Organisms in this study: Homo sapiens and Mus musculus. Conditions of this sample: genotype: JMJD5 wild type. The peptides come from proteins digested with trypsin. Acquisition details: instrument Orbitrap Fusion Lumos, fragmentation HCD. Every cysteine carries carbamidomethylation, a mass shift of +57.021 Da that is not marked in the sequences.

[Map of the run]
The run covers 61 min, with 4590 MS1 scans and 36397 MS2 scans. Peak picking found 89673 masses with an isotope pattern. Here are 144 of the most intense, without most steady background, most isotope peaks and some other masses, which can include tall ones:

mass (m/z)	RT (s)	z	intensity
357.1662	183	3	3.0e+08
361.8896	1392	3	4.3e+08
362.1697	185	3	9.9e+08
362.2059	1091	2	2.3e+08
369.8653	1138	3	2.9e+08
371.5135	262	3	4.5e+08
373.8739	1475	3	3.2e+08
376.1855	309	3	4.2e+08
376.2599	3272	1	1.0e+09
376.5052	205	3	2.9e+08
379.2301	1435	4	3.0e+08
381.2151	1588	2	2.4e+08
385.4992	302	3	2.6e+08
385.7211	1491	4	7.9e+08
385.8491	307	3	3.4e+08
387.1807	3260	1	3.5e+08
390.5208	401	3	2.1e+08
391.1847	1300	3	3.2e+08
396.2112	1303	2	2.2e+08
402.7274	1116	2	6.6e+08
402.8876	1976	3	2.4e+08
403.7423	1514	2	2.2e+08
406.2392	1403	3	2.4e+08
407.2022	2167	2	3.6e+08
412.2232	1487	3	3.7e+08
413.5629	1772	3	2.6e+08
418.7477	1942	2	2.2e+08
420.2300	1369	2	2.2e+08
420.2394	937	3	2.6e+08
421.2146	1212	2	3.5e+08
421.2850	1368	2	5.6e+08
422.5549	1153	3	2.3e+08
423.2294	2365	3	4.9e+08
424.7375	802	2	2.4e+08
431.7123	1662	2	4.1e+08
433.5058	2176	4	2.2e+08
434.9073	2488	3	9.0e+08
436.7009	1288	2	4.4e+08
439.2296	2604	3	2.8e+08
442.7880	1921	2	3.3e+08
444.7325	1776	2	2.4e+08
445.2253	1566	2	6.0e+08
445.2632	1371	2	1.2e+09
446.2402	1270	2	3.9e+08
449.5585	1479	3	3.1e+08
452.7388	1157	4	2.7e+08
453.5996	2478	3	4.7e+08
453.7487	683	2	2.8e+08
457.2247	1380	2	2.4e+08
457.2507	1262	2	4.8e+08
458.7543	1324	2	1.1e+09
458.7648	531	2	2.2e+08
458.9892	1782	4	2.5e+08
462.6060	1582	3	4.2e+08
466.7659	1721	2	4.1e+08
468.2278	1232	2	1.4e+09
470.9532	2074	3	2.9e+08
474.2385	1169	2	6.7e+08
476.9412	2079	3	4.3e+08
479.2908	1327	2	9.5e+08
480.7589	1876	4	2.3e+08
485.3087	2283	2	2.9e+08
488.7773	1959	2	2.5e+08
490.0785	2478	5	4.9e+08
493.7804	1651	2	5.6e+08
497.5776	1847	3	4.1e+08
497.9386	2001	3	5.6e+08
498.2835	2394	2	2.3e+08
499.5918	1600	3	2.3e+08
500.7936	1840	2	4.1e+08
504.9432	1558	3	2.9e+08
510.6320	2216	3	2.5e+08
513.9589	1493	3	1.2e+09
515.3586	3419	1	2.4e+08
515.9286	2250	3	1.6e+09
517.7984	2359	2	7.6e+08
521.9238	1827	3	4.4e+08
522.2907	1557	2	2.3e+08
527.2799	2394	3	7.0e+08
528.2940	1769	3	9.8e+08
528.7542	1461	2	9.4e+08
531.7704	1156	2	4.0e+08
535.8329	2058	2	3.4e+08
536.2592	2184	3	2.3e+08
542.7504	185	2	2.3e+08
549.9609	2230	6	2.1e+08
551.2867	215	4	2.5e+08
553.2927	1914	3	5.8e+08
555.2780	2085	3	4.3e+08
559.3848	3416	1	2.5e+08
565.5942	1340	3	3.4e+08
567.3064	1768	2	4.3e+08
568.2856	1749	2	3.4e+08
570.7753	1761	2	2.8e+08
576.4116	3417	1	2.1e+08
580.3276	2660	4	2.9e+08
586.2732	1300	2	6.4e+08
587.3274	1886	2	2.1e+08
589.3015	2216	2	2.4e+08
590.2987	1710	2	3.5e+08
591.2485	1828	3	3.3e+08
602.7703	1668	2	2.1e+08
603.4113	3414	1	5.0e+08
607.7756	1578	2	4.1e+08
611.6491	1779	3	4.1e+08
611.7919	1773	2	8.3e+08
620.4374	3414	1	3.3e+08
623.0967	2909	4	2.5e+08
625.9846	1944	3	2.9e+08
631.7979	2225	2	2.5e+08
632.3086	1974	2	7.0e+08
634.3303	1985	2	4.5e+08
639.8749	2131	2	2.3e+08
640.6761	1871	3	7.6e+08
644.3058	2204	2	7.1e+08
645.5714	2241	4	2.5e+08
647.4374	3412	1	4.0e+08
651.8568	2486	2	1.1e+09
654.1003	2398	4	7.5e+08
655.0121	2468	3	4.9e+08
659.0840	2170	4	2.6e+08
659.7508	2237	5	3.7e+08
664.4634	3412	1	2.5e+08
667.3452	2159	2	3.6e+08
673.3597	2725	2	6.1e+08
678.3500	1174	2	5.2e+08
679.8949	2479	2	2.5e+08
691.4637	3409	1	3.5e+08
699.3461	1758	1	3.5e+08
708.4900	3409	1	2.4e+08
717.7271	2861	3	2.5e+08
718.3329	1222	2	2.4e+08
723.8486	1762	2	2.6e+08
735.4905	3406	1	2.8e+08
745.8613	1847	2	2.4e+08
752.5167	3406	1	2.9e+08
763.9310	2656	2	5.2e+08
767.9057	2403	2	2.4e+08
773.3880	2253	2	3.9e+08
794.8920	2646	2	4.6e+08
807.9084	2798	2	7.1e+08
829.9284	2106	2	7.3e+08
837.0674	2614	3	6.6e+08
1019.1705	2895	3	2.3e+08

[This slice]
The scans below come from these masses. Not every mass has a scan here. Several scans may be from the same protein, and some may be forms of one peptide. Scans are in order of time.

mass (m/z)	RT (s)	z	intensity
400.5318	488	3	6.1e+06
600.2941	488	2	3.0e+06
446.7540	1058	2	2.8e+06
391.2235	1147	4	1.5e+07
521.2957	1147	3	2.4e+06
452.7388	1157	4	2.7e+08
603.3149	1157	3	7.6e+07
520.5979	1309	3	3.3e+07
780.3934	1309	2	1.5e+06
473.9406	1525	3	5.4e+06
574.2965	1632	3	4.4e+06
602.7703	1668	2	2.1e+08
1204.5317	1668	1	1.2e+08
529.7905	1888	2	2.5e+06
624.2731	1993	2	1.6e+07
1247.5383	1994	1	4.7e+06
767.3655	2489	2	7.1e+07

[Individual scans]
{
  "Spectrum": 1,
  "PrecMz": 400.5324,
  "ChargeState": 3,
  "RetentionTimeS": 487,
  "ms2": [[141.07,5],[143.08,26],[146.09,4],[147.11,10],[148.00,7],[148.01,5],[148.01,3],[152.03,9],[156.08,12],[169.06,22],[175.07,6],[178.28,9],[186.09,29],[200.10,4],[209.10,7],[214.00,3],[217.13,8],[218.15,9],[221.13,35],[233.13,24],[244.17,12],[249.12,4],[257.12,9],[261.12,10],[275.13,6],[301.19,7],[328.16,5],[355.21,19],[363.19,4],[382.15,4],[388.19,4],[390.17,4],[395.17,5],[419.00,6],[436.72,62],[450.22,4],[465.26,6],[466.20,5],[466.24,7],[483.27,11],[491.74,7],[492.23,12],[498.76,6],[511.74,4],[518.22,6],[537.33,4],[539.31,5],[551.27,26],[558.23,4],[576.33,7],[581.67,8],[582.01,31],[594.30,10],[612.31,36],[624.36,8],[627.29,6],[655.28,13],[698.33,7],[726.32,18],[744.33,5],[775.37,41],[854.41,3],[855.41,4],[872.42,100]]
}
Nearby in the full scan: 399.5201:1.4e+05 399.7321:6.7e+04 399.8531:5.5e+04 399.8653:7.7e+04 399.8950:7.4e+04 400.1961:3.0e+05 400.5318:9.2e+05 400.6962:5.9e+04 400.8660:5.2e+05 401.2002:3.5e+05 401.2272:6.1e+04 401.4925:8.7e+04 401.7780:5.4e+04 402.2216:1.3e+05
Peak annotations: 147.11 is y1+; 218.15 is y2+; 355.21 is y3+; 483.27 is y4+; 612.31 is y5+; 775.37 is y6+; 388.19 is y6++; 872.42 is y7+; 436.72 is y7++; 143.08 is b2+; 200.10 is b3+; 328.16 is b4+; 465.26 is y4-H2O+; 466.24 is y4-NH3+; 594.30 is y5-H2O+; 854.41 is y7-H2O+; 491.74 is y8-H2O++; 492.23 is y8-NH3++; 186.09 is internal-GQ; 209.10 is internal-HA; 233.13 is internal-PY-CO; 257.12 is internal-AGQ; 261.12 is internal-PY; 390.17 is internal-PYE; 395.17 is internal-EQH; 466.20 is internal-EQHA; 518.22 is internal-QPYE; 558.23 is internal-YEQH; 655.28 is internal-PYEQH; 726.32 is internal-PYEQHA
Best match: AAGQPYEQHAK
Probability: 0.99
Could also be: none close
Protein: Cyclin-G-associated kinase (GAK, O14976)

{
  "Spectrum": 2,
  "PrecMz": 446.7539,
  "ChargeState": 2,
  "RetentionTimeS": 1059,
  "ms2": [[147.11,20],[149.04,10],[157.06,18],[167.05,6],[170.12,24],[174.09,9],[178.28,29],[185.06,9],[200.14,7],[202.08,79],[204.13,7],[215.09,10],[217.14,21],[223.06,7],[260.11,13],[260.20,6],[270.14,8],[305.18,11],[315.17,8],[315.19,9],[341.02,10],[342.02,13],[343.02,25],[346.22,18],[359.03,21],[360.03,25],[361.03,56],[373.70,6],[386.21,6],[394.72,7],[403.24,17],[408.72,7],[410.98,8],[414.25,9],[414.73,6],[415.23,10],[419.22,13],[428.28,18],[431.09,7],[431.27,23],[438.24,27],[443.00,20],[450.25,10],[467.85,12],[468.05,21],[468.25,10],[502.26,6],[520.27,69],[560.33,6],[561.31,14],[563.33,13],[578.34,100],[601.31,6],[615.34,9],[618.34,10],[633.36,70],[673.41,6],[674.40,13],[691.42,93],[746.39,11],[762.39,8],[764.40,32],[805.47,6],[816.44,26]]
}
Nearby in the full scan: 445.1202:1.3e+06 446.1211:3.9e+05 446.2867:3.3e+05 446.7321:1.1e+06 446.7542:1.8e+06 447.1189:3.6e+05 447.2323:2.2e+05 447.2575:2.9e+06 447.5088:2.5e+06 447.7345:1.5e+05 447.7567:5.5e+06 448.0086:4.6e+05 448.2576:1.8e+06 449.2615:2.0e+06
Peak annotations: 147.11 is y1+; 431.27 is y3+; 578.34 is y4+; 691.42 is y5+; 346.22 is y5++; 805.47 is y6+; 403.24 is y6++; 202.08 is b2+; 315.17 is b3+; 618.34 is b5+; 746.39 is b6+; 373.70 is b6++; 414.25 is y3-NH3+; 560.33 is y4-H2O+; 561.31 is y4-NH3+; 674.40 is y5-NH3+; 394.72 is y6-NH3++; 185.06 is b2-NH3+; 601.31 is b5-NH3+; 174.09 is a2+; 438.24 is precursor-NH3++
Best match: SNLFRQK
Probability: 0.99
Could also be: none close
Protein: Zinc finger protein 589 (ZNF589, Q86UQ0)
Probable second peptide in the scan: GAMLTNTGK, 2+, precursor 446.73. Ions: 204.13 is y2+; 260.11 is b3+; 305.18 is y3+; 419.22 is y4+; 520.27 is y5+; 633.36 is y6+; 764.40 is y7+

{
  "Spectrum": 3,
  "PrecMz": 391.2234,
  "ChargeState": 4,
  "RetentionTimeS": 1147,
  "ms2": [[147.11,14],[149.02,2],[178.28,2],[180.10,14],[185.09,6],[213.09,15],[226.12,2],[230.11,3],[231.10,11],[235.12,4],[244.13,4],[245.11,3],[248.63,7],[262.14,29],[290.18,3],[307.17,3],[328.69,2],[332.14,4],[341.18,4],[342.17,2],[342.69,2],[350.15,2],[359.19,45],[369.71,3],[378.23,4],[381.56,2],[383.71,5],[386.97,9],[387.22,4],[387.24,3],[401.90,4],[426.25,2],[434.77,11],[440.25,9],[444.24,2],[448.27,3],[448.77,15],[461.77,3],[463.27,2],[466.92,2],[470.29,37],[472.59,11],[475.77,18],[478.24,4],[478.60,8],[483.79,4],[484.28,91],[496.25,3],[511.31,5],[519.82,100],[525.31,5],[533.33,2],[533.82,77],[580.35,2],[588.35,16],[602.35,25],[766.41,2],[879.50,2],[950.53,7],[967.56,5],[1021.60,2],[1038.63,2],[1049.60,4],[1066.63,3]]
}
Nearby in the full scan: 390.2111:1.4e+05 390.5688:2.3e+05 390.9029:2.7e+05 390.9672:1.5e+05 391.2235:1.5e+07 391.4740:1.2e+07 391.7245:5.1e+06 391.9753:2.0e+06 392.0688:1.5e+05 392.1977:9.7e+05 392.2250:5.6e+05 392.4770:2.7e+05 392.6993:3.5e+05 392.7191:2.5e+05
Peak annotations: 147.11 is y1+; 262.14 is y2+; 359.19 is y3+; 180.10 is y3++; 496.25 is y4+; 248.63 is y4++; 307.17 is b4++; 342.69 is b5++; 448.77 is b7++; 967.56 is b8+; 484.28 is b8++; 1066.63 is b9+; 533.82 is b9++; 602.35 is b10++; 401.90 is b10+++; 472.59 is b12+++; 244.13 is y2-H2O+; 245.11 is y2-NH3+; 341.18 is y3-H2O+; 342.17 is y3-NH3+; 478.24 is y4-H2O+; 766.41 is b6-NH3+; 383.71 is b6-NH3++; 879.50 is b7-NH3+; 440.25 is b7-NH3++; 950.53 is b8-NH3+; 475.77 is b8-NH3++; 1049.60 is b9-NH3+; 525.31 is b9-NH3++; 1038.63 is a9+; 386.97 is precursor-NH3++++; 185.09 is internal-PD-CO; 213.09 is internal-PD; 235.12 is internal-HP; 350.15 is internal-HPD; 387.22 is precursor-NH3++++ 13C
Best match: HYRRAVLAVHPDK
Probability: 0.99
Could also be: none close
Protein: Cyclin-G-associated kinase (GAK, O14976)

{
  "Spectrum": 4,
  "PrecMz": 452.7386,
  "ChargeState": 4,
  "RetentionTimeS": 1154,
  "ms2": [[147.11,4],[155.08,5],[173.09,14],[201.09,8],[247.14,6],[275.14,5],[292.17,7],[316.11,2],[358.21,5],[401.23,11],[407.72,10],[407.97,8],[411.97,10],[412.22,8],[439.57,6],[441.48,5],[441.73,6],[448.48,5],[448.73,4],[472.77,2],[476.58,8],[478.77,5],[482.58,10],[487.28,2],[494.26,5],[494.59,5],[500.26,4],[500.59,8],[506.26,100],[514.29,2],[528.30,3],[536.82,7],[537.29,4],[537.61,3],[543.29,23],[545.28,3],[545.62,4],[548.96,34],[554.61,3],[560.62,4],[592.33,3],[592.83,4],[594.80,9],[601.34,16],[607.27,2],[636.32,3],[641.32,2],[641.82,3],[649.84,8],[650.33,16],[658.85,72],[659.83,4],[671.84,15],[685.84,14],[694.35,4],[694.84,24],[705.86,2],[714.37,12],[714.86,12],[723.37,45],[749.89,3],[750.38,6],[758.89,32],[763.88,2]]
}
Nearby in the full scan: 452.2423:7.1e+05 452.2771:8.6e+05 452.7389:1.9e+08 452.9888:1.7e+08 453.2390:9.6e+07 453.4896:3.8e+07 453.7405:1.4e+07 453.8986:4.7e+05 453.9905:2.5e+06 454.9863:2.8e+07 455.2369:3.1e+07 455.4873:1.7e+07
Peak annotations: 147.11 is y1+; 487.28 is y8++; 536.82 is y9++; 358.21 is y9+++; 601.34 is y10++; 401.23 is y10+++; 658.85 is y11++; 439.57 is y11+++; 723.37 is y12++; 482.58 is y12+++; 758.89 is y13++; 506.26 is y13+++; 548.96 is y14+++; 411.97 is y14++++; 292.17 is b2+; 607.27 is b5+; 554.61 is b14+++; 478.77 is y8-NH3++; 528.30 is y9-NH3++; 592.33 is y10-H2O++; 592.83 is y10-NH3++; 649.84 is y11-H2O++; 650.33 is y11-NH3++; 714.37 is y12-H2O++; 714.86 is y12-NH3++; 749.89 is y13-H2O++; 750.38 is y13-NH3++; 275.14 is b2-NH3+; 448.48 is precursor-NH3++++; 173.09 is internal-AE-CO; 201.09 is internal-AE; 316.11 is internal-AED; 412.22 is y14++++ 13C; 448.73 is precursor-NH3++++ 13C
Best match: YKAEDEVQRERVSAK
Probability: 0.99
Could also be: none close
Protein: Heat shock 70 kDa protein 1A (HSPA1A, P0DMV8)

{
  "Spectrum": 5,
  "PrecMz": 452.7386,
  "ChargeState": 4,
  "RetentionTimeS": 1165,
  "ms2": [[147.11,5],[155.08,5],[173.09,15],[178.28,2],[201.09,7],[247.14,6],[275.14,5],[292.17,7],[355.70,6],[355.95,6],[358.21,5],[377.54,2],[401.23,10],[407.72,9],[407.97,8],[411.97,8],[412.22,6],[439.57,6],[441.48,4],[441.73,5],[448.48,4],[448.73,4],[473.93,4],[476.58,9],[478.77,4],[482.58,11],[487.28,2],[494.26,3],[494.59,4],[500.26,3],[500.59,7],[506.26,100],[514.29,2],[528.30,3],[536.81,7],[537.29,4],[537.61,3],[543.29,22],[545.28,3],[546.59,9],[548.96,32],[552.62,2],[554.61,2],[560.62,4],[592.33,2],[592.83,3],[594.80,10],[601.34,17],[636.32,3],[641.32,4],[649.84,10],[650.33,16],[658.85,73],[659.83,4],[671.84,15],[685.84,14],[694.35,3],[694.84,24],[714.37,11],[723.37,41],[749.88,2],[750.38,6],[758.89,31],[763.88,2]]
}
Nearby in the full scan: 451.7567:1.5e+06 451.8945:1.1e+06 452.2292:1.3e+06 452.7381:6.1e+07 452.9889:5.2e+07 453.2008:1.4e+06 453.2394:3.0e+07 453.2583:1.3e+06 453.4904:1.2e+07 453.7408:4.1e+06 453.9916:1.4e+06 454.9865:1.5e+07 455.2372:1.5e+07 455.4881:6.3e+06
Same precursor as scan 4 and at about the same time. Recurring here: that scan's y11++, y11+++, y12++, y12+++, y13++, y13+++, y14+++ and y14++++.
Peak annotations: 147.11 is y1+; 487.28 is y8++; 536.81 is y9++; 358.21 is y9+++; 601.34 is y10++; 401.23 is y10+++; 658.85 is y11++; 439.57 is y11+++; 723.37 is y12++; 482.58 is y12+++; 758.89 is y13++; 506.26 is y13+++; 548.96 is y14+++; 411.97 is y14++++; 292.17 is b2+; 554.61 is b14+++; 478.77 is y8-NH3++; 528.30 is y9-NH3++; 592.33 is y10-H2O++; 592.83 is y10-NH3++; 649.84 is y11-H2O++; 650.33 is y11-NH3++; 714.37 is y12-H2O++; 749.88 is y13-H2O++; 750.38 is y13-NH3++; 275.14 is b2-NH3+; 448.48 is precursor-NH3++++; 173.09 is internal-AE-CO; 201.09 is internal-AE; 412.22 is y14++++ 13C; 448.73 is precursor-NH3++++ 13C
Best match: YKAEDEVQRERVSAK
Probability: 0.99
Could also be: none close
Protein: Heat shock 70 kDa protein 1A (HSPA1A, P0DMV8)

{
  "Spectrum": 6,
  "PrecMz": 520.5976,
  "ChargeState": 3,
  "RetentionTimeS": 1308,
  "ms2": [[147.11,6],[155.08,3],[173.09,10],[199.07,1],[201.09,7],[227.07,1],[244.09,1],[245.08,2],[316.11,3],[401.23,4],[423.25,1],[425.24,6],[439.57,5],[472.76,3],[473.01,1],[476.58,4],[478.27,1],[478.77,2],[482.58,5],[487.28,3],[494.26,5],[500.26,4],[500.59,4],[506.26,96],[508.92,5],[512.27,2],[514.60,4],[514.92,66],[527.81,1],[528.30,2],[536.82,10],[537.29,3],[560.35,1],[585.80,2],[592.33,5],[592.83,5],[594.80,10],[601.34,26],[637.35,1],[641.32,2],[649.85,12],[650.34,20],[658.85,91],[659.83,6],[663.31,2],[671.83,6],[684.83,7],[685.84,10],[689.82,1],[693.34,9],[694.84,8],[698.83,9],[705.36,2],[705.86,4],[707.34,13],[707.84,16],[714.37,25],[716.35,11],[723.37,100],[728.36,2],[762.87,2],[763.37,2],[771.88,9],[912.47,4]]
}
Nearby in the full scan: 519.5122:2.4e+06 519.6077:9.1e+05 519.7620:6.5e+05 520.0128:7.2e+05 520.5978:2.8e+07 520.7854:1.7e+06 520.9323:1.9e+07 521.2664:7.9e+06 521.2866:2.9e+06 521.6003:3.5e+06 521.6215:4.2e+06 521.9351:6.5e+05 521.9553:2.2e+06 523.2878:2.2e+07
Compared with scan 4, this peptide measures about 248.15 Da lighter. Recurring here: that scan's y8++, y9++, y10++, y10+++, y11++, y11+++, y12++ and y12+++.
Peak annotations: 147.11 is y1+; 560.35 is y5+; 423.25 is y7++; 487.28 is y8++; 536.82 is y9++; 601.34 is y10++; 401.23 is y10+++; 658.85 is y11++; 439.57 is y11+++; 723.37 is y12++; 482.58 is y12+++; 244.09 is b2+; 707.34 is b12++; 478.27 is y8-H2O++; 478.77 is y8-NH3++; 527.81 is y9-H2O++; 528.30 is y9-NH3++; 592.33 is y10-H2O++; 592.83 is y10-NH3++; 649.85 is y11-H2O++; 650.34 is y11-NH3++; 714.37 is y12-H2O++; 663.31 is b11-NH3++; 698.83 is b12-NH3++; 514.60 is precursor-H2O+++; 514.92 is precursor-NH3+++; 227.07 is internal-ED-H2O; 245.08 is internal-ED; 707.84 is b12++ 13C
Best match: [+43.0058]-AEDEVQRERVSAK
Probability: 0.85
Could also be: none close
Protein: Heat shock 70 kDa protein 1A (HSPA1A, P0DMV8)

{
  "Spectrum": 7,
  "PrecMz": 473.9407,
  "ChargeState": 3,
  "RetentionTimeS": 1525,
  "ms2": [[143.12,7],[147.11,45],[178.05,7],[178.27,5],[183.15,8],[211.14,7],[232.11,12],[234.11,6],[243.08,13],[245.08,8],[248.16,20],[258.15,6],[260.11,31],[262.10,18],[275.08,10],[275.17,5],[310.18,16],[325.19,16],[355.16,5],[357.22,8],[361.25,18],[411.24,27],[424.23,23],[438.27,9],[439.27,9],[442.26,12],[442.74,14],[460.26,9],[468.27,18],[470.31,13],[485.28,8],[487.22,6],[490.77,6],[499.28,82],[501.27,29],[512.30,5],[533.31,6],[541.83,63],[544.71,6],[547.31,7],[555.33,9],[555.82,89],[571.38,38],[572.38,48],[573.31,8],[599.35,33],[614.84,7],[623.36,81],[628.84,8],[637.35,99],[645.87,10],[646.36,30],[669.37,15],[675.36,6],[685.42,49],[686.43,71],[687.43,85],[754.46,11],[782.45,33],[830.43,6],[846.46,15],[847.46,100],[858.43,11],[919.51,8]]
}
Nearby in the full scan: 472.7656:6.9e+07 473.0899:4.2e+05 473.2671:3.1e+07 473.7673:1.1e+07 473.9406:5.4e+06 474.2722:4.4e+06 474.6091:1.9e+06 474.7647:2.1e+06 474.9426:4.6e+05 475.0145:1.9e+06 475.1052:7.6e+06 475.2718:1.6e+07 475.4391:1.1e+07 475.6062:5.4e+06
Peak annotations: 147.11 is y1+; 310.18 is y2+; 411.24 is y6++; 357.22 is b3+; 470.31 is b4+; 599.35 is b5+; 442.26 is b7++; 499.28 is b8++; 555.82 is b9++; 637.35 is b10++; 623.36 is y10-H2O++; 490.77 is b8-NH3++; 547.31 is b9-NH3++; 628.84 is b10-NH3++; 468.27 is precursor-NH3+++; 512.30 is internal-QRNL
Best match: RLSLEQRNLYK
Probability: 0.99
Could also be: none close
Protein: Zinc finger protein 589 (ZNF589, Q86UQ0)

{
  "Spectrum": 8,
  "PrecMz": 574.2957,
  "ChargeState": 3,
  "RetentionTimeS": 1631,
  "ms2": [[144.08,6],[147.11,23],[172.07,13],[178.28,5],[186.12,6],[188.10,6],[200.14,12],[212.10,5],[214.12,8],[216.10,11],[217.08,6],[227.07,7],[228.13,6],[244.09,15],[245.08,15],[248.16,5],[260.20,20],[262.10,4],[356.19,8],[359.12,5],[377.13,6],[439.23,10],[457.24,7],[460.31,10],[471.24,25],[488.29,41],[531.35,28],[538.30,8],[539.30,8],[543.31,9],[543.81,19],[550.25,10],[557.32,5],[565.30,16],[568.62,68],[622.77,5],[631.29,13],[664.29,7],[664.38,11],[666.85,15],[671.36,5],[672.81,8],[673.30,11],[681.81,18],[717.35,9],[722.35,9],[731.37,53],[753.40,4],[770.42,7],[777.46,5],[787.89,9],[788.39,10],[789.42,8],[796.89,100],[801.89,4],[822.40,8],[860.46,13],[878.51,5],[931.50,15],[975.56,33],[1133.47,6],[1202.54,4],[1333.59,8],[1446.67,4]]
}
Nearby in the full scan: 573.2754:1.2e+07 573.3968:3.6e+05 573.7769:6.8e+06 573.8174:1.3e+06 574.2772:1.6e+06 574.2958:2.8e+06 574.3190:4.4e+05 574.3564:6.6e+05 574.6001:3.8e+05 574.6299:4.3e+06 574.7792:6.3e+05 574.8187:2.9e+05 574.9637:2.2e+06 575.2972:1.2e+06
Peak annotations: 147.11 is y1+; 260.20 is y2+; 460.31 is y4+; 822.40 is y7+; 666.85 is y12++; 731.37 is y13++; 796.89 is y14++; 631.29 is b11++; 681.81 is b12++; 787.89 is b14++; 788.39 is y14-NH3++; 622.77 is b11-NH3++; 672.81 is b12-H2O++; 673.30 is b12-NH3++; 722.35 is b13-H2O++; 568.62 is precursor-NH3+++; 217.08 is internal-ES
Best match: KMESRGPLSCDTVLK
Probability: 0.99
Could also be: none close
Protein: Cyclin-G-associated kinase (GAK, O14976)

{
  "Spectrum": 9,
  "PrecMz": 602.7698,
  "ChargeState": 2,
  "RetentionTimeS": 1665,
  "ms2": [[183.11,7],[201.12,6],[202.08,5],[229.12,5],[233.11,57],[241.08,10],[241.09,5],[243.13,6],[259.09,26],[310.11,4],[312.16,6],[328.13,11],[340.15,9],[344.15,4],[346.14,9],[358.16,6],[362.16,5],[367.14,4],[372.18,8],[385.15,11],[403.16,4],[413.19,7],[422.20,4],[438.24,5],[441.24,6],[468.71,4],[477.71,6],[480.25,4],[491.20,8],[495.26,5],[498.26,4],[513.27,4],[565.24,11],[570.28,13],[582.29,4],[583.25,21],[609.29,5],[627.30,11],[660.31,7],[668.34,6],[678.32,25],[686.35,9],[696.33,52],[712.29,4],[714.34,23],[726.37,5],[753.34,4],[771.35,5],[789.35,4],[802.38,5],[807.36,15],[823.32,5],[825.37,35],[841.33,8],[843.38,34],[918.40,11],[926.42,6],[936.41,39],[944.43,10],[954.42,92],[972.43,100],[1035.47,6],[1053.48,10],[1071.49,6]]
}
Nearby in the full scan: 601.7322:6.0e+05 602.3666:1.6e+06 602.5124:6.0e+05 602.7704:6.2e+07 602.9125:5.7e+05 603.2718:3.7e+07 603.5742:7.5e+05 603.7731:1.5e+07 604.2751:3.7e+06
Peak annotations: 233.11 is y2+; 362.16 is y3+; 491.20 is y4+; 802.38 is y7+; 202.08 is b3+; 346.14 is b5+; 403.16 is b6+; 714.34 is b9+; 843.38 is b10+; 972.43 is b11+; 1071.49 is b12+; 344.15 is y3-H2O+; 241.09 is b4-H2O+; 328.13 is b5-H2O+; 385.15 is b6-H2O+; 583.25 is b8-H2O+; 696.33 is b9-H2O+; 825.37 is b10-H2O+; 954.42 is b11-H2O+; 1053.48 is b12-H2O+; 686.35 is a9+; 944.43 is a11+; 201.12 is internal-EV-CO; 229.12 is internal-EV; 241.08 is internal-EE-H2O; 243.13 is internal-IE; 259.09 is internal-EE; 340.15 is internal-EEV-H2O; 358.16 is internal-EEV; 372.18 is internal-IEE; 441.24 is internal-PTIE; 570.28 is internal-PTIEE
Best match: GGSGSGPTIEEVD
Probability: 0.99
Could also be: none close
Protein: Heat shock 70 kDa protein 1A (HSPA1A, P0DMV8)

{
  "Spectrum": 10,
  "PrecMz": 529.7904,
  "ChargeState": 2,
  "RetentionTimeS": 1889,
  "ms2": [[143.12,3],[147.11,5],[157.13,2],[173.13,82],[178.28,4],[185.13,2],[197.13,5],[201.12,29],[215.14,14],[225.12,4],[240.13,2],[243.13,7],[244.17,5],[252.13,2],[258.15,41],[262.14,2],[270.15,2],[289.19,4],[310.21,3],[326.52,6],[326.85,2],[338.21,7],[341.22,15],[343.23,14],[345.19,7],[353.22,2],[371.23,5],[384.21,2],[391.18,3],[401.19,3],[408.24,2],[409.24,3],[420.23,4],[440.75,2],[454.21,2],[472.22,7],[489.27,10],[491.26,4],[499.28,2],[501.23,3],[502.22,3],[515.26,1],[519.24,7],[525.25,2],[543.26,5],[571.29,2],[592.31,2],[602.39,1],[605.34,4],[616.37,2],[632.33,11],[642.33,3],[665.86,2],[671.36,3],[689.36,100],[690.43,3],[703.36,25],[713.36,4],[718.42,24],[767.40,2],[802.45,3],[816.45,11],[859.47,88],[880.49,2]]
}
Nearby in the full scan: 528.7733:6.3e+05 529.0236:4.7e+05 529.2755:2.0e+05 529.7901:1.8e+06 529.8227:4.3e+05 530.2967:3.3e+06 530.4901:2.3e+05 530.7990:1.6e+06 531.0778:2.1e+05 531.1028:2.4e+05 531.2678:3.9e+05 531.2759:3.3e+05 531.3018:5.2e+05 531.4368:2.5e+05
Peak annotations: 147.11 is y1+; 262.14 is y2+; 391.18 is y3+; 519.24 is y4+; 632.33 is y5+; 703.36 is y6+; 816.45 is y7+; 243.13 is b2+; 501.23 is y4-H2O+; 502.22 is y4-NH3+; 225.12 is b2-H2O+; 338.21 is b3-H2O+; 409.24 is b4-H2O+; 215.14 is a2+
Best match: ELIALQEDK
Probability: 0.99
Could also be: none close
Protein: Sarcolemmal membrane-associated protein (SLMAP, Q14BN4)
Probable second peptide in the scan: TVGLPTAMAAK, 2+, precursor 530.30. Ions: 201.12 is b2+; 258.15 is b3+; 289.19 is y3+; 371.23 is b4+; 420.23 is y4+; 491.26 is y5+; 592.31 is y6+; 689.36 is y7+; 802.45 is y8+; 859.47 is y9+

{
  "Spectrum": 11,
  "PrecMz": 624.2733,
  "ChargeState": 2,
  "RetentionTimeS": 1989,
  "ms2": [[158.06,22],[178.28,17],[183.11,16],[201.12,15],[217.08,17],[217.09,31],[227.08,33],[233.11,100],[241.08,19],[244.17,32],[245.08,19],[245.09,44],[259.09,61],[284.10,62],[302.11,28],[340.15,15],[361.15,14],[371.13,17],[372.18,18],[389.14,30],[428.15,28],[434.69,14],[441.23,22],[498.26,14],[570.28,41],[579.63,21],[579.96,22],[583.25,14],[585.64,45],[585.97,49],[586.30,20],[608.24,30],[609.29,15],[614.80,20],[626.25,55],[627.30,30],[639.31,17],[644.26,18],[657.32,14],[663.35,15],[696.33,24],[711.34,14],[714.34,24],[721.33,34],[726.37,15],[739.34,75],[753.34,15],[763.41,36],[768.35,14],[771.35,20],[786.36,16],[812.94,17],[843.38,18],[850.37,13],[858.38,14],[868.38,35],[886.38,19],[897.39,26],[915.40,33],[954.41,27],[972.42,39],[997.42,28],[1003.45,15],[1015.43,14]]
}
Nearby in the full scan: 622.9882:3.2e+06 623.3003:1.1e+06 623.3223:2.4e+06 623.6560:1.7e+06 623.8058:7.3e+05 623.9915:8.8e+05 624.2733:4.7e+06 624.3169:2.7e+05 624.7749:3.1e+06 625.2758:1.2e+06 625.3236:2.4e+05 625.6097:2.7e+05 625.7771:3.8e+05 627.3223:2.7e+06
Against scan 9, the neutral mass is about 43.01 Da heavier. The peaks in common include that scan's y2+. Moved by the same mass: scan 9's b3+ to 245.09, b5+ to 389.14, b11+ to 1015.43.
Peak annotations: 233.11 is y2+; 158.06 is b2+; 245.09 is b3+; 302.11 is b4+; 389.14 is b5+; 644.26 is b8+; 1015.43 is b11+; 227.08 is b3-H2O+; 284.10 is b4-H2O+; 371.13 is b5-H2O+; 428.15 is b6-H2O+; 626.25 is b8-H2O+; 739.34 is b9-H2O+; 868.38 is b10-H2O+; 997.42 is b11-H2O+; 217.09 is a3+; 361.15 is a5+; 372.18 is internal-IEE; 441.23 is internal-PTIE; 570.28 is internal-PTIEE
Best match: [+43.0058]-GGSGSGPTIEEVD
Probability: 0.90
Could also be: none close
Protein: Heat shock 70 kDa protein 1A (HSPA1A, P0DMV8)

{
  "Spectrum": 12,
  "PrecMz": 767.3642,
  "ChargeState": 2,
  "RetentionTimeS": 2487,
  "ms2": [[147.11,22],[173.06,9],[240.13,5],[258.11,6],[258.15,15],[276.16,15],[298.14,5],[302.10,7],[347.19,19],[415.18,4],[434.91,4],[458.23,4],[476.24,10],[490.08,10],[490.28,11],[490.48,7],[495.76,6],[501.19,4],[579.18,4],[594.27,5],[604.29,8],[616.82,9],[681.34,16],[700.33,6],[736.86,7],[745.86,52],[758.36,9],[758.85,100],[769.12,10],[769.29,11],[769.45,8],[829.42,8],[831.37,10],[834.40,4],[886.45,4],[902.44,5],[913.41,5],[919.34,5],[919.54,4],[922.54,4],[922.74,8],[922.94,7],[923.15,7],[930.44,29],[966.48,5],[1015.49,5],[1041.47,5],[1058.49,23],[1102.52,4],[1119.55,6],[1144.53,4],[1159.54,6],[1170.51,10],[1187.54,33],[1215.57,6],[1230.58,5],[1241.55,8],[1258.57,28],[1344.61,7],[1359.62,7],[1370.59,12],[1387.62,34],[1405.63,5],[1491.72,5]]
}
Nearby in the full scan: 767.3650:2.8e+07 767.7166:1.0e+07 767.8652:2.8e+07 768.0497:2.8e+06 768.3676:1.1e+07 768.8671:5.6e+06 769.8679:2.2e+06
Peak annotations: 147.11 is y1+; 276.16 is y2+; 347.19 is y3+; 476.24 is y4+; 604.29 is y5+; 834.40 is y7+; 495.76 is y8++; 1119.55 is y9+; 616.82 is y10++; 681.34 is y11++; 173.06 is b1+; 302.10 is b2+; 415.18 is b3+; 700.33 is b5+; 831.37 is b6+; 930.44 is b7+; 1058.49 is b8+; 1187.54 is b9+; 594.27 is b9++; 1258.57 is b10+; 1387.62 is b11+; 258.15 is y2-H2O+; 458.23 is y4-H2O+; 1102.52 is y9-NH3+; 913.41 is b7-NH3+; 1041.47 is b8-NH3+; 1170.51 is b9-NH3+; 1241.55 is b10-NH3+; 1370.59 is b11-NH3+; 902.44 is a7+; 1159.54 is a9+; 1230.58 is a10+; 1359.62 is a11+; 758.36 is precursor-H2O++; 758.85 is precursor-NH3++; 258.11 is internal-QE
Best match: [+43.0058]-EEIERMVQEAEK
Probability: 0.90
Could also be: none close
Protein: Heat shock 70 kDa protein 1A (HSPA1A, P0DMV8)

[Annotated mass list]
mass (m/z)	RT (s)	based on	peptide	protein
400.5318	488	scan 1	AAGQPYEQHAK	GAK
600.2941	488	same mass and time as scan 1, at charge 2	AAGQPYEQHAK	GAK
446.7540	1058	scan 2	SNLFRQK	ZNF589
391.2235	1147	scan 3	HYRRAVLAVHPDK	GAK
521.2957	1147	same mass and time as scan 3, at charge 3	HYRRAVLAVHPDK	GAK
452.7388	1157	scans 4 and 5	YKAEDEVQRERVSAK	HSPA1A
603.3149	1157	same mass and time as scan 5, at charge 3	YKAEDEVQRERVSAK	HSPA1A
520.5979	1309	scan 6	[+43.0058]-AEDEVQRERVSAK	HSPA1A
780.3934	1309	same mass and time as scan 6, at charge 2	[+43.0058]-AEDEVQRERVSAK	HSPA1A
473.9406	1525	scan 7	RLSLEQRNLYK	ZNF589
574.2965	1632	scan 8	KMESRGPLSCDTVLK	GAK
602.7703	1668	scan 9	GGSGSGPTIEEVD	HSPA1A
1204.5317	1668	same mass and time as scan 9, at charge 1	GGSGSGPTIEEVD	HSPA1A
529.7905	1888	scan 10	ELIALQEDK	SLMAP
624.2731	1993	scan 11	[+43.0058]-GGSGSGPTIEEVD	HSPA1A
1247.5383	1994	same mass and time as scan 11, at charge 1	[+43.0058]-GGSGSGPTIEEVD	HSPA1A
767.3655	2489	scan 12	[+43.0058]-EEIERMVQEAEK	HSPA1A

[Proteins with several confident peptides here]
- Scans 1, 3 and 8: 3 peptides of Cyclin-G-associated kinase (GAK, O14976). These scans cover residues 136-150 and 1266-1289 of its 1311 residues.
- Scans 2 and 7: 2 peptides of Zinc finger protein 589 (ZNF589, Q86UQ0). These scans cover residues 51-61 and 228-234 of its 364 residues.
- Scans 4, 5, 6, 9, 11 and 12: 4 peptides of Heat shock 70 kDa protein 1A (HSPA1A, P0DMV8). These scans cover residues 513-539 and 629-641 of its 641 residues.